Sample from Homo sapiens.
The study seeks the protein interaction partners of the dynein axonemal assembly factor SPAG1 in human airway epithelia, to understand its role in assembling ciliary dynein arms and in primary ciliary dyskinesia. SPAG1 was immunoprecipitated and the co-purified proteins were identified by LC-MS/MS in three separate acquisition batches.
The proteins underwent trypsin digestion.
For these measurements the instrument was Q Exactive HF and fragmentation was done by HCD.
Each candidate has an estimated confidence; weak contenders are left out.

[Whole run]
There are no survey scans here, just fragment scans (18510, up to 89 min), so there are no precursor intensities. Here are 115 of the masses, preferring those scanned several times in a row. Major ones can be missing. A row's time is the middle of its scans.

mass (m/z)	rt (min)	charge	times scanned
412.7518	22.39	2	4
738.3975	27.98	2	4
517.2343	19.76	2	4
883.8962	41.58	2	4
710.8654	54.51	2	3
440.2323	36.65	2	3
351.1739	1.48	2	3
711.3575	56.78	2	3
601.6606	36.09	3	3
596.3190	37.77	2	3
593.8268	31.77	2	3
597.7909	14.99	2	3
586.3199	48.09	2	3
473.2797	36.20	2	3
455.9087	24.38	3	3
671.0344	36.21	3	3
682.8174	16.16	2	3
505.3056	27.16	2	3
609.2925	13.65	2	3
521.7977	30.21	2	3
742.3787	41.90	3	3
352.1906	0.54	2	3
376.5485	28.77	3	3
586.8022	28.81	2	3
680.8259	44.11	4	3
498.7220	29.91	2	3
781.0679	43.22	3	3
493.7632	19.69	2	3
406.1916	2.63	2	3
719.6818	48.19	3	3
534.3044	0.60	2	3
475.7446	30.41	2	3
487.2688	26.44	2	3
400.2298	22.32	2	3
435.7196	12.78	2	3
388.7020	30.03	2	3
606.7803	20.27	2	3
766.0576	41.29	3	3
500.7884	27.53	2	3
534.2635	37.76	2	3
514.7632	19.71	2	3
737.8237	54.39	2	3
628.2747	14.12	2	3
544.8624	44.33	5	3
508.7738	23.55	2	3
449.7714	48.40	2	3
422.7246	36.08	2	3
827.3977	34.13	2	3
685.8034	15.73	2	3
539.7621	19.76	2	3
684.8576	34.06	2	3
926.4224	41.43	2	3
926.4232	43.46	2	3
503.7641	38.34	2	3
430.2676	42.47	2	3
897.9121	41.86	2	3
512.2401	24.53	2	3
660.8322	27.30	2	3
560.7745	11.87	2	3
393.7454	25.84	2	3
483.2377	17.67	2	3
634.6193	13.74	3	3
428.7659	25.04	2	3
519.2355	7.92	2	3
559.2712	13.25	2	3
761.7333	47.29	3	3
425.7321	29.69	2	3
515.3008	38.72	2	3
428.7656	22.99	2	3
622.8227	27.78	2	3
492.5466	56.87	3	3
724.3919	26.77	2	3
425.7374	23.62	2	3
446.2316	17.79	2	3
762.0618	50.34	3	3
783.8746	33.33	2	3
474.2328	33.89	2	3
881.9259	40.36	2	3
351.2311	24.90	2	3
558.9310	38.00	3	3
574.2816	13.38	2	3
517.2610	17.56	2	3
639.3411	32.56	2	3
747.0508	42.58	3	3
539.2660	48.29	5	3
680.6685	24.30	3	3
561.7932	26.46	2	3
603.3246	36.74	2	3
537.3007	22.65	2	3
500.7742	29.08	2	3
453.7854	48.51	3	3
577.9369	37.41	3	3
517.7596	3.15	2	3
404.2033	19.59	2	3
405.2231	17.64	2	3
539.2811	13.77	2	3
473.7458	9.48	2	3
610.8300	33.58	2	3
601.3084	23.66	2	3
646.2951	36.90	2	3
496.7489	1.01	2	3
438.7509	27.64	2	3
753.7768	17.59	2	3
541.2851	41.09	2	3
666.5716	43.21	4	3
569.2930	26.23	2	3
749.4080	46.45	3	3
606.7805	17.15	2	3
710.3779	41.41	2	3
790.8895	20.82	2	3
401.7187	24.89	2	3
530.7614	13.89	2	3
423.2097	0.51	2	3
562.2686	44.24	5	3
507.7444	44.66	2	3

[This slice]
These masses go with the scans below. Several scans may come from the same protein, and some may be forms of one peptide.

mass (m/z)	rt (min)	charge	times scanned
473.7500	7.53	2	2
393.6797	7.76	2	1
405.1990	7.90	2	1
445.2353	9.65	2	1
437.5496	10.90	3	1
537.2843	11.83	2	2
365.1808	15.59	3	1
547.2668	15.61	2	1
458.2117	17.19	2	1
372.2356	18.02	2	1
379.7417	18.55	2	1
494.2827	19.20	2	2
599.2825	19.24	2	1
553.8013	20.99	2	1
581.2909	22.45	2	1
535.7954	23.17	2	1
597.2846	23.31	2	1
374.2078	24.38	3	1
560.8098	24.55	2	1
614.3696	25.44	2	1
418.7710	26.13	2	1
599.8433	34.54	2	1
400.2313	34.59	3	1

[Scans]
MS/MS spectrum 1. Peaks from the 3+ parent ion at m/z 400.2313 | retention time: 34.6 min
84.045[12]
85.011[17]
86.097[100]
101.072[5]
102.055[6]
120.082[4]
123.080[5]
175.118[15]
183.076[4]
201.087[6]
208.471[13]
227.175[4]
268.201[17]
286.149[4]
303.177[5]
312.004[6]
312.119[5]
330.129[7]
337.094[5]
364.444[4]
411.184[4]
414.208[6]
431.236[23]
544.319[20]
Sequences that fit: {"EAEVLLLQQR": 0.99}
Fragment assignments: {"84.05": "immonium E-H2O", "86.10": "immonium L/I", "101.07": "immonium Q", "102.06": "a1", "175.12": "y1", "183.08": "b2-H2O", "201.09": "b2", "227.18": "LL internal", "286.15": "y2-NH3", "303.18": "y2", "312.12": "b3-H2O", "330.13": "b3", "411.18": "b4-H2O", "414.21": "y3-NH3", "431.24": "y3", "544.32": "y4"}

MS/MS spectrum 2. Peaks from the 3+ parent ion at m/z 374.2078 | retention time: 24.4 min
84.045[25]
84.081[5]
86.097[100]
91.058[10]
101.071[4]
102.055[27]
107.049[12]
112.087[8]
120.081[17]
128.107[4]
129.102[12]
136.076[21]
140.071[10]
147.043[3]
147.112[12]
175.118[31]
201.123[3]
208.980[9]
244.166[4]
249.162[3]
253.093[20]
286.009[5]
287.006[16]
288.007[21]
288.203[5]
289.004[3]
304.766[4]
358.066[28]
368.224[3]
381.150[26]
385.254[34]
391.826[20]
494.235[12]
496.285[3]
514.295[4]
Sequences that fit: {"DHQLLEPIR": 0.99}
Fragment assignments: {"84.05": "immonium E-H2O", "86.10": "immonium L/I", "101.07": "immonium Q", "102.06": "immonium E", "112.09": "immonium R-NH3", "175.12": "y1", "253.09": "b2", "288.20": "y2", "368.22": "y3-NH3", "381.15": "b3", "385.25": "y3", "494.24": "b4", "496.29": "y4-H2O", "514.30": "y4"}

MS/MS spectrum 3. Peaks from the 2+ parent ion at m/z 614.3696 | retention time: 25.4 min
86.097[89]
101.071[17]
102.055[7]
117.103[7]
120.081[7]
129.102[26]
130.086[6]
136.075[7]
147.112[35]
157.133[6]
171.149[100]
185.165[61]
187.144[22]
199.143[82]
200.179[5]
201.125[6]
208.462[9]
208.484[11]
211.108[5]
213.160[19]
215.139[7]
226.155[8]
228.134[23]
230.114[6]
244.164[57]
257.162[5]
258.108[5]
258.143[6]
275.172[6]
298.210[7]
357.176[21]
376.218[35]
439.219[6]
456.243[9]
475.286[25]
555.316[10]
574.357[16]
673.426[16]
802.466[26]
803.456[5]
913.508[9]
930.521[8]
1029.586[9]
Sequences that fit: {"VVVQEVVVTQK": 0.99}
Fragment assignments: {"101.07": "immonium Q", "102.06": "immonium E", "129.10": "y1-H2O", "130.09": "y1-NH3", "147.11": "y1", "171.15": "a2", "199.14": "b2", "201.13": "VT internal", "228.13": "VQ internal", "230.11": "TQ internal", "257.16": "y2-H2O", "258.11": "QE internal", "258.14": "y2-NH3", "275.17": "y2", "298.21": "b3", "357.18": "VQE internal", "376.22": "y3", "456.24": "VVQE internal", "475.29": "y4", "555.32": "b5", "574.36": "y5", "673.43": "y6", "802.47": "y7", "913.51": "y8-NH3", "930.52": "y8", "1029.59": "y9"}

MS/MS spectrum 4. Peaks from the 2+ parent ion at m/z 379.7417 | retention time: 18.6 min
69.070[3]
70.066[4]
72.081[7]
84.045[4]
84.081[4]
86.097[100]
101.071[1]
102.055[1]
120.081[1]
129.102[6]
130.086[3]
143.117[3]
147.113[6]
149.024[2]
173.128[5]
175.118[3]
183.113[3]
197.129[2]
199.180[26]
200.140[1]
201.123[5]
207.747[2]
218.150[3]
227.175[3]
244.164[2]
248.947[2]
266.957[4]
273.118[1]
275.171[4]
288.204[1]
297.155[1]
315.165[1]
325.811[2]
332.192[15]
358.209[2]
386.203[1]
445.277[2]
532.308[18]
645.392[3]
Sequences that fit: {"IISIGGAK": 0.98}
Fragment assignments: {"84.08": "immonium K-NH3", "86.10": "immonium L/I", "129.10": "y1-H2O", "130.09": "y1-NH3", "147.11": "y1", "199.18": "a2", "200.14": "y2-H2O", "201.12": "y2-NH3", "218.15": "y2", "227.18": "b2", "275.17": "y3", "315.17": "y4-NH3", "332.19": "y4", "445.28": "y5", "532.31": "y6", "645.39": "y7"}

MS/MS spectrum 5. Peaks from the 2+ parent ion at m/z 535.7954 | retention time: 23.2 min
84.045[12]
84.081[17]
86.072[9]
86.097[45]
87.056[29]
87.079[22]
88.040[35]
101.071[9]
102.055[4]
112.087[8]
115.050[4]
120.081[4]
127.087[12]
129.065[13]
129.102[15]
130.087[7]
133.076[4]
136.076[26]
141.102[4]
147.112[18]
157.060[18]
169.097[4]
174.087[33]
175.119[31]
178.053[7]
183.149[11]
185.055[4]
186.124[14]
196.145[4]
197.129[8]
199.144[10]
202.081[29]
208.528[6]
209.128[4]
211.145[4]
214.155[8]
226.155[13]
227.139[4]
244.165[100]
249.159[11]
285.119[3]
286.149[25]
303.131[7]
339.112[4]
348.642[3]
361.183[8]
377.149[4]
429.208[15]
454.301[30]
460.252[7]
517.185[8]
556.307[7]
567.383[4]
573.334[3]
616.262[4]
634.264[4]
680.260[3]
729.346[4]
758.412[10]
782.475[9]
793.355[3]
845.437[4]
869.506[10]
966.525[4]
Sequences that fit: {"NSSNTLPIPK": 0.99}
Fragment assignments: {"84.08": "immonium K-NH3", "86.10": "immonium L/I", "87.06": "a1", "129.10": "y1-H2O", "130.09": "y1-NH3", "147.11": "y1", "174.09": "a2", "183.15": "LP-CO internal", "185.06": "b2-NH3", "202.08": "b2", "211.15": "LP internal", "226.16": "y2-H2O", "227.14": "y2-NH3", "244.17": "y2", "285.12": "SNT-H2O internal", "303.13": "SNT internal", "454.30": "y4", "567.38": "y5", "782.48": "y7", "869.51": "y8"}

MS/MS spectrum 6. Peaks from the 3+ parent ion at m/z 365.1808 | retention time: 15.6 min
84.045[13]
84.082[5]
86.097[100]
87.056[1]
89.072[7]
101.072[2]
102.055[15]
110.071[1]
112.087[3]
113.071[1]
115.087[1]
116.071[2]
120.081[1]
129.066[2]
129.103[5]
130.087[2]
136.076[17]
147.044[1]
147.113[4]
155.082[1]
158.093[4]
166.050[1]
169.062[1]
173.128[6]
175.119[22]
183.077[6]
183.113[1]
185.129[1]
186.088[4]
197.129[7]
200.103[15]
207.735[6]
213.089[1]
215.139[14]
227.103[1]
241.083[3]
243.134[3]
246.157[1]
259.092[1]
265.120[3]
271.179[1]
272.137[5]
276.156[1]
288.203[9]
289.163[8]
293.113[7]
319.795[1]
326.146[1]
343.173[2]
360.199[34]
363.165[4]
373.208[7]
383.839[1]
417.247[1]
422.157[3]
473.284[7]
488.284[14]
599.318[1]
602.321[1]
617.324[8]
Sequences that fit: {"AQYEEIANR": 0.99}
Fragment assignments: {"84.05": "immonium E-H2O", "86.10": "immonium L/I", "87.06": "immonium N", "101.07": "immonium Q", "102.06": "immonium E", "112.09": "immonium R-NH3", "136.08": "immonium Y", "158.09": "y1-NH3", "175.12": "y1", "183.08": "b2-NH3", "185.13": "IA internal", "186.09": "AN internal", "200.10": "b2", "215.14": "EI-CO internal", "241.08": "EE-H2O internal", "243.13": "EI internal", "259.09": "EE internal", "265.12": "YE-CO internal", "272.14": "y2-NH3", "289.16": "y2", "293.11": "YE internal", "343.17": "y3-NH3", "360.20": "y3", "363.17": "b3", "422.16": "YEE internal", "473.28": "y4", "602.32": "y5"}

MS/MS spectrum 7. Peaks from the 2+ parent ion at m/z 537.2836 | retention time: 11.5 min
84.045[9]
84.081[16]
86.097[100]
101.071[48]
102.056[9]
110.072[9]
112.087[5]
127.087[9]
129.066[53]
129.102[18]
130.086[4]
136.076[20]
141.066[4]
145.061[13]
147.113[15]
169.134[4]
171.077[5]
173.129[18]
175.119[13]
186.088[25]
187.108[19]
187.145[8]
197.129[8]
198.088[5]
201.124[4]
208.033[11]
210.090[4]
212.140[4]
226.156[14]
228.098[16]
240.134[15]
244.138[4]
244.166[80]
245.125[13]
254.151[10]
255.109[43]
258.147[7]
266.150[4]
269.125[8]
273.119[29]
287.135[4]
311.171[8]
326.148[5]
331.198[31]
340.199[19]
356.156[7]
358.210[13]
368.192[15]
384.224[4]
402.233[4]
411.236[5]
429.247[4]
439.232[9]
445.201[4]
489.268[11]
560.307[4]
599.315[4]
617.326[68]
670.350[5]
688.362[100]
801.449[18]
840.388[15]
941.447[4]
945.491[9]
Sequences that fit: {"GAGSIAGASASPK": 0.99}
Fragment assignments: {"84.08": "immonium K-NH3", "86.10": "immonium L/I", "101.07": "a2", "129.07": "b2", "129.10": "y1-H2O", "130.09": "y1-NH3", "145.06": "GS internal", "147.11": "y1", "173.13": "SI-CO internal", "186.09": "b3", "201.12": "SI internal", "226.16": "y2-H2O", "240.13": "GSI-H2O internal", "244.17": "y2", "245.13": "a4", "255.11": "b4-H2O", "258.15": "GSI internal", "273.12": "b4", "287.14": "AGAS internal", "331.20": "y3", "368.19": "b5-H2O", "384.22": "y4-H2O", "402.23": "y4", "439.23": "b6-H2O", "489.27": "y5", "560.31": "y6", "599.32": "y7-H2O", "617.33": "y7", "670.35": "y8-H2O", "688.36": "y8", "801.45": "y9", "945.49": "y11"}

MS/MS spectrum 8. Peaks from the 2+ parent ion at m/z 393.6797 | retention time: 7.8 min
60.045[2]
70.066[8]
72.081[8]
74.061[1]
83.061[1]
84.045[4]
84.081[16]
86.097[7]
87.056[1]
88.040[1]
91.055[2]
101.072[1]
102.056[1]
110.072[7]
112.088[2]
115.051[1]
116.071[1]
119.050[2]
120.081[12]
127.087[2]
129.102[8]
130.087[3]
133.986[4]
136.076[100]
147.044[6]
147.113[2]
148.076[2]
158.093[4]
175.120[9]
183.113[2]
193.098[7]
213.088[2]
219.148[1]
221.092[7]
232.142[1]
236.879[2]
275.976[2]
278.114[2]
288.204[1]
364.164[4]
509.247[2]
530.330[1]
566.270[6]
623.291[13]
Sequences that fit: {"YGGGGYGR": 0.98}
Fragment assignments: {"87.06": "GG-CO internal", "112.09": "immonium R-NH3", "115.05": "GG internal", "136.08": "immonium Y", "158.09": "y1-NH3", "175.12": "y1", "193.10": "a2", "221.09": "b2", "232.14": "y2", "278.11": "b3", "509.25": "y5", "566.27": "y6", "623.29": "y7"}

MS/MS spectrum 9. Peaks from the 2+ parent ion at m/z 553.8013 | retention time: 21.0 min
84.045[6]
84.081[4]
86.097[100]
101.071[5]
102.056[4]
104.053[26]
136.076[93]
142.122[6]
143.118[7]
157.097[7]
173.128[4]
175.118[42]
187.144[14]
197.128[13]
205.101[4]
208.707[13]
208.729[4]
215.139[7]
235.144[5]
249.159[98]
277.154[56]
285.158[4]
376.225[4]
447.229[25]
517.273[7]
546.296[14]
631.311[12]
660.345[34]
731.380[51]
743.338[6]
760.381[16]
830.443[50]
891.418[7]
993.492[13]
Sequences that fit: {"LYVANVGTNR": 0.99}
Fragment assignments: {"86.10": "immonium L/I", "136.08": "immonium Y", "157.10": "VG internal", "175.12": "y1", "249.16": "a2", "277.15": "b2", "285.16": "VAN internal", "376.23": "b3", "447.23": "y4", "546.30": "y5", "660.35": "y6", "731.38": "y7", "830.44": "y8", "993.49": "y9"}

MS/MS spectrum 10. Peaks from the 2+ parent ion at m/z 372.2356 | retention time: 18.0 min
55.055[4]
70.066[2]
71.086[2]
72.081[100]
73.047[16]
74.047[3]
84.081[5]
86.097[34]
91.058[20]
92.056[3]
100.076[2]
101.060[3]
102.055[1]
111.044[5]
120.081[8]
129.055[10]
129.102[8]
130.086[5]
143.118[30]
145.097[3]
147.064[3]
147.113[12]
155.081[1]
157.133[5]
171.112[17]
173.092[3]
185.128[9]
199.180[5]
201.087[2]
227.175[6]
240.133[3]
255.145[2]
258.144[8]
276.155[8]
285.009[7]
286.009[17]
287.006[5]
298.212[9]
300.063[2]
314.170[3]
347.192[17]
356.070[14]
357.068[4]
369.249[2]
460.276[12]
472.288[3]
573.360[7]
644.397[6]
Sequences that fit: {"VAILAEK": 0.99}
Fragment assignments: {"72.08": "immonium V", "84.08": "immonium K-NH3", "86.10": "immonium L/I", "102.06": "immonium E", "129.10": "y1-H2O", "130.09": "y1-NH3", "143.12": "a2", "147.11": "y1", "157.13": "AI-CO internal", "171.11": "b2", "173.09": "AE-CO internal", "185.13": "AI internal", "199.18": "IL-CO internal", "201.09": "AE internal", "227.18": "IL internal", "258.14": "y2-H2O", "276.16": "y2", "298.21": "AIL internal", "314.17": "LAE internal", "347.19": "y3", "369.25": "AILA internal", "460.28": "y4", "573.36": "y5", "644.40": "y6"}

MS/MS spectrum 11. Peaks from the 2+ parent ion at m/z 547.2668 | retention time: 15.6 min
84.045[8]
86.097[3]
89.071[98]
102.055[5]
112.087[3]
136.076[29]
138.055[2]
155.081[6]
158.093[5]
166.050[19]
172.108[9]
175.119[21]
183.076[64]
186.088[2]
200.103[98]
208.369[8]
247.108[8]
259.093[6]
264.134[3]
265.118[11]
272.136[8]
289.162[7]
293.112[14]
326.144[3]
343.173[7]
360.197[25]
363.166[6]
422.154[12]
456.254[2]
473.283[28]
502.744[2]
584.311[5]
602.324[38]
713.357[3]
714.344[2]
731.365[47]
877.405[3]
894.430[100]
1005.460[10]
Same neutral mass as scan 6, at another charge and at about the same time. Recurring here: scan 6's b2, b3, y1, y2, y3, y4 and y5.
Sequences that fit: {"AQYEEIANR": 0.99}
Fragment assignments: {"84.05": "immonium E-H2O", "86.10": "immonium L/I", "102.06": "immonium E", "112.09": "immonium R-NH3", "136.08": "immonium Y", "158.09": "y1-NH3", "172.11": "a2", "175.12": "y1", "183.08": "b2-NH3", "186.09": "AN internal", "200.10": "b2", "259.09": "EE internal", "265.12": "YE-CO internal", "272.14": "y2-NH3", "289.16": "y2", "293.11": "YE internal", "343.17": "y3-NH3", "360.20": "y3", "363.17": "b3", "422.15": "YEE internal", "456.25": "y4-NH3", "473.28": "y4", "502.74": "y8-H2O++", "584.31": "y5-H2O", "602.32": "y5", "713.36": "y6-H2O", "714.34": "y6-NH3", "731.37": "y6", "877.41": "y7-NH3", "894.43": "y7", "1005.46": "y8-NH3"}

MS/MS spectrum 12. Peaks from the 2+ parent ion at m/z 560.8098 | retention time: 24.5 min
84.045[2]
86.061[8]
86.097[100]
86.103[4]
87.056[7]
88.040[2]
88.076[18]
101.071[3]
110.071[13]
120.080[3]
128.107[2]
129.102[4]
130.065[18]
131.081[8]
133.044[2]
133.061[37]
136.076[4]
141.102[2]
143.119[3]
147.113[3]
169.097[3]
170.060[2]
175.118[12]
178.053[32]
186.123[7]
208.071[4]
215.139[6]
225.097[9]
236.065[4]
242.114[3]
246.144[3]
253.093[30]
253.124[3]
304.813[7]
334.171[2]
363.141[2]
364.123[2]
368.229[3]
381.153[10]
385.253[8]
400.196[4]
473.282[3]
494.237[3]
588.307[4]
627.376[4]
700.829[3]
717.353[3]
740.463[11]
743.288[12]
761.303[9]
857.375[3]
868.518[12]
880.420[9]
The same neutral mass as scan 2, at another charge and at about the same time. The peaks in common include scan 2's b2, b3, b4, y1 and y3.
Sequences that fit: {"DHQLLEPIR": 0.99}
Fragment assignments: {"84.05": "immonium E-H2O", "86.10": "immonium L/I", "88.04": "a1", "101.07": "immonium Q", "110.07": "immonium H", "175.12": "y1", "225.10": "a2", "253.09": "b2", "363.14": "b3-H2O", "364.12": "b3-NH3", "368.23": "y3-NH3", "381.15": "b3", "385.25": "y3", "494.24": "b4", "627.38": "y5", "740.46": "y6", "868.52": "y7"}

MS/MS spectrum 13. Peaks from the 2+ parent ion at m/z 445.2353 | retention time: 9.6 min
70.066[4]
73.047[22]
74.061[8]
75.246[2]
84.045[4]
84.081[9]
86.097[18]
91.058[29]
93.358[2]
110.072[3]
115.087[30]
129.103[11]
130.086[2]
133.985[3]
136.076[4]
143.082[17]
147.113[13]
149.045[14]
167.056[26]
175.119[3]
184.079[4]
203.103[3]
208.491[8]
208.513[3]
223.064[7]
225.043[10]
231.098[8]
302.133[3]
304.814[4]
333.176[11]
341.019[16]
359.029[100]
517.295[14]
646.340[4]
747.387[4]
Sequences that fit: {"AATEALGEK": 0.99}
Fragment assignments: {"74.06": "immonium T", "84.05": "immonium E-H2O", "84.08": "immonium K-NH3", "86.10": "immonium L/I", "115.09": "a2", "129.10": "y1-H2O", "130.09": "y1-NH3", "143.08": "b2", "147.11": "y1", "302.13": "ATE internal", "333.18": "y3", "517.30": "y5", "646.34": "y6", "747.39": "y7"}

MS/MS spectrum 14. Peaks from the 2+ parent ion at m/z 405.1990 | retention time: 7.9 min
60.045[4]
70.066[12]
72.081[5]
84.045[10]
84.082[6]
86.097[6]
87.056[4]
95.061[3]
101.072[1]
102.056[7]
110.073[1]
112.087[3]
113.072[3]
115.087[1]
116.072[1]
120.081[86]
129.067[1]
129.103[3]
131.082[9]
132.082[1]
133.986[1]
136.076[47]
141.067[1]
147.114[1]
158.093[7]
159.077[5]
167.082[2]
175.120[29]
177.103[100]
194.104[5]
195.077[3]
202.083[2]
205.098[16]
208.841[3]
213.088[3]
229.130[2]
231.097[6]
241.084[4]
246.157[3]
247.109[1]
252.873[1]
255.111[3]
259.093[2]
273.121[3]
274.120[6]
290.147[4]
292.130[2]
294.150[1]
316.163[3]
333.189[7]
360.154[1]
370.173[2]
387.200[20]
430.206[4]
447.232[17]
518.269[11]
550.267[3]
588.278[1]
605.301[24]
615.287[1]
Sequences that fit: {"GFSANSAR": 0.99}
Fragment assignments: {"60.05": "immonium S", "87.06": "immonium N", "112.09": "immonium R-NH3", "120.08": "immonium F", "131.08": "SA-CO internal", "141.07": "SA-H2O internal", "158.09": "y1-NH3", "159.08": "SA internal", "175.12": "y1", "177.10": "a2", "202.08": "NS internal", "205.10": "b2", "229.13": "y2-NH3", "246.16": "y2", "255.11": "SAN-H2O internal", "273.12": "SAN internal", "274.12": "b3-H2O", "292.13": "b3", "294.15": "y6-H2O++", "316.16": "y3-NH3", "333.19": "y3", "360.15": "SANS internal", "430.21": "y4-NH3", "447.23": "y4", "518.27": "y5", "588.28": "y6-NH3", "605.30": "y6"}

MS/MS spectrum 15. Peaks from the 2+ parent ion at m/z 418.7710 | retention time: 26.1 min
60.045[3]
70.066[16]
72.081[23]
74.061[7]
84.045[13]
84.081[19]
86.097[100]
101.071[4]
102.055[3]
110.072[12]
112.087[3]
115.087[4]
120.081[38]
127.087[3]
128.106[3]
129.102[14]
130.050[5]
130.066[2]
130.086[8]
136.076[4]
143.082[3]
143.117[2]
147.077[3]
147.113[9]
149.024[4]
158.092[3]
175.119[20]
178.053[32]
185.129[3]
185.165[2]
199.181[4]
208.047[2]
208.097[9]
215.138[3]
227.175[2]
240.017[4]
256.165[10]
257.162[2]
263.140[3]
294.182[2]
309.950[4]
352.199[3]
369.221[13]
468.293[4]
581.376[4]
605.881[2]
Sequences that fit: {"AALLVPPR": 0.98}
Fragment assignments: {"70.07": "immonium P", "72.08": "immonium V", "86.10": "immonium L/I", "112.09": "immonium R-NH3", "115.09": "a2", "143.08": "b2", "158.09": "y1-NH3", "175.12": "y1", "185.13": "AL internal", "199.18": "LL-CO internal", "227.18": "LL internal", "256.17": "b3", "294.18": "VPP internal", "352.20": "y3-NH3", "369.22": "y3", "468.29": "y4", "581.38": "y5"}

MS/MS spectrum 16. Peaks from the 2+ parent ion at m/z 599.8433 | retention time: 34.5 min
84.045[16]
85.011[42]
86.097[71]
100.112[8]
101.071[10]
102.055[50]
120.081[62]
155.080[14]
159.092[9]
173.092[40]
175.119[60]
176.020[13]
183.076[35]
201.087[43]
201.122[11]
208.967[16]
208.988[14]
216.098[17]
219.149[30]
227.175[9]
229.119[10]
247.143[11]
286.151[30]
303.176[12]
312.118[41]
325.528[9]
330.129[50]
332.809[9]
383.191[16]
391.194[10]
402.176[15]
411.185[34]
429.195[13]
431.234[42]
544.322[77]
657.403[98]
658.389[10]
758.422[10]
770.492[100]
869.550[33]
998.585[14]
Same neutral mass as scan 1, at another charge and at about the same time. Recurring here: that scan's b2, b3, y1, y2, y3 and y4.
Sequences that fit: {"EAEVLLLQQR": 0.99}
Fragment assignments: {"84.05": "immonium E-H2O", "86.10": "immonium L/I", "101.07": "immonium Q", "102.06": "a1", "173.09": "a2", "175.12": "y1", "183.08": "b2-H2O", "201.09": "b2", "201.12": "EV-CO internal", "227.18": "LL internal", "229.12": "EV internal", "286.15": "y2-NH3", "303.18": "y2", "312.12": "b3-H2O", "330.13": "b3", "411.19": "b4-H2O", "429.20": "b4", "431.23": "y3", "544.32": "y4", "657.40": "y5", "770.49": "y6", "869.55": "y7", "998.59": "y8"}

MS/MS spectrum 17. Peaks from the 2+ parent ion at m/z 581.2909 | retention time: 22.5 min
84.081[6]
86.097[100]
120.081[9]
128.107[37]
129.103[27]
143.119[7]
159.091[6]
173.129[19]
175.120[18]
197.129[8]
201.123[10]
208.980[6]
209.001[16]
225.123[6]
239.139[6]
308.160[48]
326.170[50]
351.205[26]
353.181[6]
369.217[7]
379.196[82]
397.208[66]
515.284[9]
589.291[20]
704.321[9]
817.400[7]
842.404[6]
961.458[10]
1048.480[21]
Sequences that fit: {"LSGSLDEEVGR": 0.99}
Fragment assignments: {"86.10": "immonium L/I", "173.13": "a2", "175.12": "y1", "201.12": "b2", "589.29": "y5", "704.32": "y6", "817.40": "y7", "961.46": "y9", "1048.48": "y10"}

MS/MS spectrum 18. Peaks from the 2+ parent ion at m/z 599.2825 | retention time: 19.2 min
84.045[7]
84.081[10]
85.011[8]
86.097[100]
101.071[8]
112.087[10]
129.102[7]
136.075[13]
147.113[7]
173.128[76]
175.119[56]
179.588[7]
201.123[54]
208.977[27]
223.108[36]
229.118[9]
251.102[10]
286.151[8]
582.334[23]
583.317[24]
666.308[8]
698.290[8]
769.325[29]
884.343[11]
Sequences that fit: {"SLLDAC[Trioxidation]ESRR": 0.85}
Fragment assignments: {"84.05": "immonium E-H2O", "86.10": "immonium L/I", "112.09": "immonium R-NH3", "173.13": "a2", "175.12": "y1", "201.12": "b2", "229.12": "LD internal", "698.29": "y5", "769.33": "y6", "884.34": "y7"}

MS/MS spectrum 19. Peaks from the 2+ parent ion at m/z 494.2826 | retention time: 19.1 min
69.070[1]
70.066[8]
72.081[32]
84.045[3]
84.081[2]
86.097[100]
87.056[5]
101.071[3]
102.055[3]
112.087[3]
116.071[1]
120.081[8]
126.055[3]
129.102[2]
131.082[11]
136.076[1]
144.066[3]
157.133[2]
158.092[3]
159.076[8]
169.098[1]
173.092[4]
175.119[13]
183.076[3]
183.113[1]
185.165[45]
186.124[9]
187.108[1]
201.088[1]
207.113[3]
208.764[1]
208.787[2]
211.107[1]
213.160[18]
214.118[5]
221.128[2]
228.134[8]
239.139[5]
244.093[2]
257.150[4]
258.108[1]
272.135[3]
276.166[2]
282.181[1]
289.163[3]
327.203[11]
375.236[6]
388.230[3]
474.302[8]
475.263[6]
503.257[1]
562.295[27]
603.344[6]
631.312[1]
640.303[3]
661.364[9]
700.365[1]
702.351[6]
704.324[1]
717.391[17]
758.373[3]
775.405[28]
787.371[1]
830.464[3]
Sequences that fit: {"VINVSSVGGR": 0.99}
Fragment assignments: {"72.08": "immonium V", "86.10": "immonium L/I", "87.06": "immonium N", "112.09": "immonium R-NH3", "158.09": "y1-NH3", "169.10": "VS-H2O internal", "175.12": "y1", "185.17": "a2", "186.12": "NV-CO internal", "187.11": "VS internal", "213.16": "b2", "214.12": "NV internal", "228.13": "IN internal", "272.14": "y3-NH3", "289.16": "y3", "327.20": "b3", "388.23": "y4", "475.26": "y5", "562.30": "y6", "661.36": "y7", "758.37": "y8-NH3", "775.41": "y8"}
Apparently also in the isolation window: SAINEVVTR (2+), giving b2 159.08, y2 276.17, y3 375.24, y4 474.30, y5 603.34, y6 717.39

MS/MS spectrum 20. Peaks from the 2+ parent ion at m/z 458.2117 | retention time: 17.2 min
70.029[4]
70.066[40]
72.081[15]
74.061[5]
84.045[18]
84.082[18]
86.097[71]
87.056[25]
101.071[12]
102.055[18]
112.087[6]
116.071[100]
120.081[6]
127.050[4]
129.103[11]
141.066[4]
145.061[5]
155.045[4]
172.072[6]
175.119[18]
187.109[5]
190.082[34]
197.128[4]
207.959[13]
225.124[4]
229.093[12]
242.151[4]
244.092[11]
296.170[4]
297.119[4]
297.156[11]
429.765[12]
Sequences that fit: {"GNGIGSNEAP": 0.90}
Fragment assignments: {"70.07": "immonium P", "84.05": "immonium E-H2O", "86.10": "immonium L/I", "87.06": "immonium N", "102.06": "immonium E", "116.07": "y1", "127.05": "GS-H2O internal", "145.06": "GS internal", "155.05": "b2-NH3", "172.07": "b2", "187.11": "y2", "229.09": "b3", "244.09": "NE internal"}

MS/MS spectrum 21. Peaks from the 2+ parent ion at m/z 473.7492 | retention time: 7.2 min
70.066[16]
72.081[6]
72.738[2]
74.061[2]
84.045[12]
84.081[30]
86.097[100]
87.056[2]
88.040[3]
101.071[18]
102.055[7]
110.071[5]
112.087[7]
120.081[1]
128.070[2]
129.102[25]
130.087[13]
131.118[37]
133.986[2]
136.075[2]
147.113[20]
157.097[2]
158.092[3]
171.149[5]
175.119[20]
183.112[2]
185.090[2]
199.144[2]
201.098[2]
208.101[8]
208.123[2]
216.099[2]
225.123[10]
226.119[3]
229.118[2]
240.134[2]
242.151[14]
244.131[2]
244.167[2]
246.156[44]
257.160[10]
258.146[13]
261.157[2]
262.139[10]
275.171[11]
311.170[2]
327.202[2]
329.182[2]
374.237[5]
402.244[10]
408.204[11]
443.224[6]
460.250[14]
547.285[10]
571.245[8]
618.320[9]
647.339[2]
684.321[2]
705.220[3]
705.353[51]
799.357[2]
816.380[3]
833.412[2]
Sequences that fit: {"LQSASPSTR": 0.99}
Fragment assignments: {"70.07": "immonium P", "74.06": "immonium T", "84.05": "immonium Q-NH3", "86.10": "immonium L/I", "101.07": "immonium Q", "112.09": "immonium R-NH3", "157.10": "SP-CO internal", "158.09": "y1-NH3", "175.12": "y1", "185.09": "SP internal", "216.10": "QS internal", "225.12": "b2-NH3", "242.15": "b2", "311.17": "b3-H2O", "329.18": "b3", "408.20": "y8-H2O++", "443.22": "y4-NH3", "460.25": "y4", "547.29": "y5", "618.32": "y6", "705.35": "y7", "816.38": "y8-NH3", "833.41": "y8"}

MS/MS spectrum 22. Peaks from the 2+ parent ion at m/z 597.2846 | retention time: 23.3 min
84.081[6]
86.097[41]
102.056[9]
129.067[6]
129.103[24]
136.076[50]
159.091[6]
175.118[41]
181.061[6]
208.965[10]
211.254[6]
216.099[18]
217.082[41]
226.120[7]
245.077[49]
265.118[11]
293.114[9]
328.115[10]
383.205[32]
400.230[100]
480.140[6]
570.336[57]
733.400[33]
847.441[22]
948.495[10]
Sequences that fit: unidentified

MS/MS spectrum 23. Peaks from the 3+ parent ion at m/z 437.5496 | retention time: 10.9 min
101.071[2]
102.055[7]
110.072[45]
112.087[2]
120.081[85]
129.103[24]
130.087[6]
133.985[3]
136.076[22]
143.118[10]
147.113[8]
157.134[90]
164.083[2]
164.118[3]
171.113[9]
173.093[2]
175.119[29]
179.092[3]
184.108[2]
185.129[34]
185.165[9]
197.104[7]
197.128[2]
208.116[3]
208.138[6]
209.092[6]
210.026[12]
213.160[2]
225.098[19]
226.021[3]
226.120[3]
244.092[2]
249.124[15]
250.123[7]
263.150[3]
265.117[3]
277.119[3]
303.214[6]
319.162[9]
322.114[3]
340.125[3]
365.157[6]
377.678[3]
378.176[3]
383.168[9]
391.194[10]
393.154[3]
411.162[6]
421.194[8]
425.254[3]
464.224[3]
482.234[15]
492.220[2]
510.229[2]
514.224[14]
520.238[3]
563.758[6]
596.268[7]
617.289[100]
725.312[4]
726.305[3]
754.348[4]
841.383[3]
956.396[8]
Sequences that fit: {"ALVADSHPESER": 0.99}
Fragment assignments: {"102.06": "immonium E", "110.07": "immonium H", "112.09": "immonium R-NH3", "143.12": "VA-CO internal", "157.13": "a2", "171.11": "VA internal", "175.12": "y1", "185.13": "b2", "185.17": "LV-CO internal", "197.10": "SH-CO internal", "213.16": "LV internal", "225.10": "SH internal", "322.11": "DSH-H2O internal", "340.13": "DSH internal", "377.68": "y6++", "391.19": "y3", "411.16": "ADSH internal", "421.19": "y7++", "514.22": "y9++", "520.24": "y4", "563.76": "y10++", "617.29": "y5", "754.35": "y6", "841.38": "y7"}

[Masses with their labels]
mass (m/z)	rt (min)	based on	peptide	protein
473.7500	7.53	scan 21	LQSASPSTR	COL17A1
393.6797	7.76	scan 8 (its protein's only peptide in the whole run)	YGGGGYGR	SRSF2 (rests on one peptide)
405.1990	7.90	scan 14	GFSANSAR	KRT6A (or a close relative), a contaminant
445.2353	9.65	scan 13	AATEALGEK	MPRIP
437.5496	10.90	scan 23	ALVADSHPESER	SPTBN1
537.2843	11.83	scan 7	GAGSIAGASASPK	DSP
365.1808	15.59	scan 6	AQYEEIANR	KRT5 (or a close relative), a contaminant
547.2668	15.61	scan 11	AQYEEIANR	KRT5 (or a close relative), a contaminant
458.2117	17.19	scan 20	GNGIGSNEAP	TRIM29
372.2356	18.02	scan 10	VAILAEK	AP2A1 (or a close relative)
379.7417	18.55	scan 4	IISIGGAK	HOMER3 (or a close relative)
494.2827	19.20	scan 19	VINVSSVGGR	DHRS9
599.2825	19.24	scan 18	SLLDAC[Trioxidation]ESRR	SPTBN1
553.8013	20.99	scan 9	LYVANVGTNR	TAB1
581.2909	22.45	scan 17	LSGSLDEEVGR	EVPL
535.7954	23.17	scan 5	NSSNTLPIPK	COL17A1
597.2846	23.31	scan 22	no label	-
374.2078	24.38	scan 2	DHQLLEPIR	TRIM29
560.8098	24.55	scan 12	DHQLLEPIR	TRIM29
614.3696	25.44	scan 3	VVVQEVVVTQK	EVPL
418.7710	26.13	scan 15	AALLVPPR	PKP2
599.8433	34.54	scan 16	EAEVLLLQQR	PPL
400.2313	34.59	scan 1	EAEVLLLQQR	PPL

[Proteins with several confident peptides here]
- Scans 2, 12 and 20: 2 peptides of Tripartite motif-containing protein 29 (TRIM29, Q14134). These scans cover residues 210-218 and 579-588 of its 588 residues.
- Scans 3 and 17: 2 peptides of Envoplakin (EVPL, Q92817). These scans cover residues 1370-1380 and 1391-1401 of its 2033 residues.
- Scans 5 and 21: 2 peptides of Collagen alpha-1(XVII) chain (COL17A1, Q9UMD9). These scans cover residues 146-154 and 178-187 of its 1497 residues.
- Scans 18 and 23: 2 peptides of Spectrin beta chain, non-erythrocytic 1 (SPTBN1, Q01082). These scans cover residues 1657-1668 and 1895-1904 of its 2364 residues.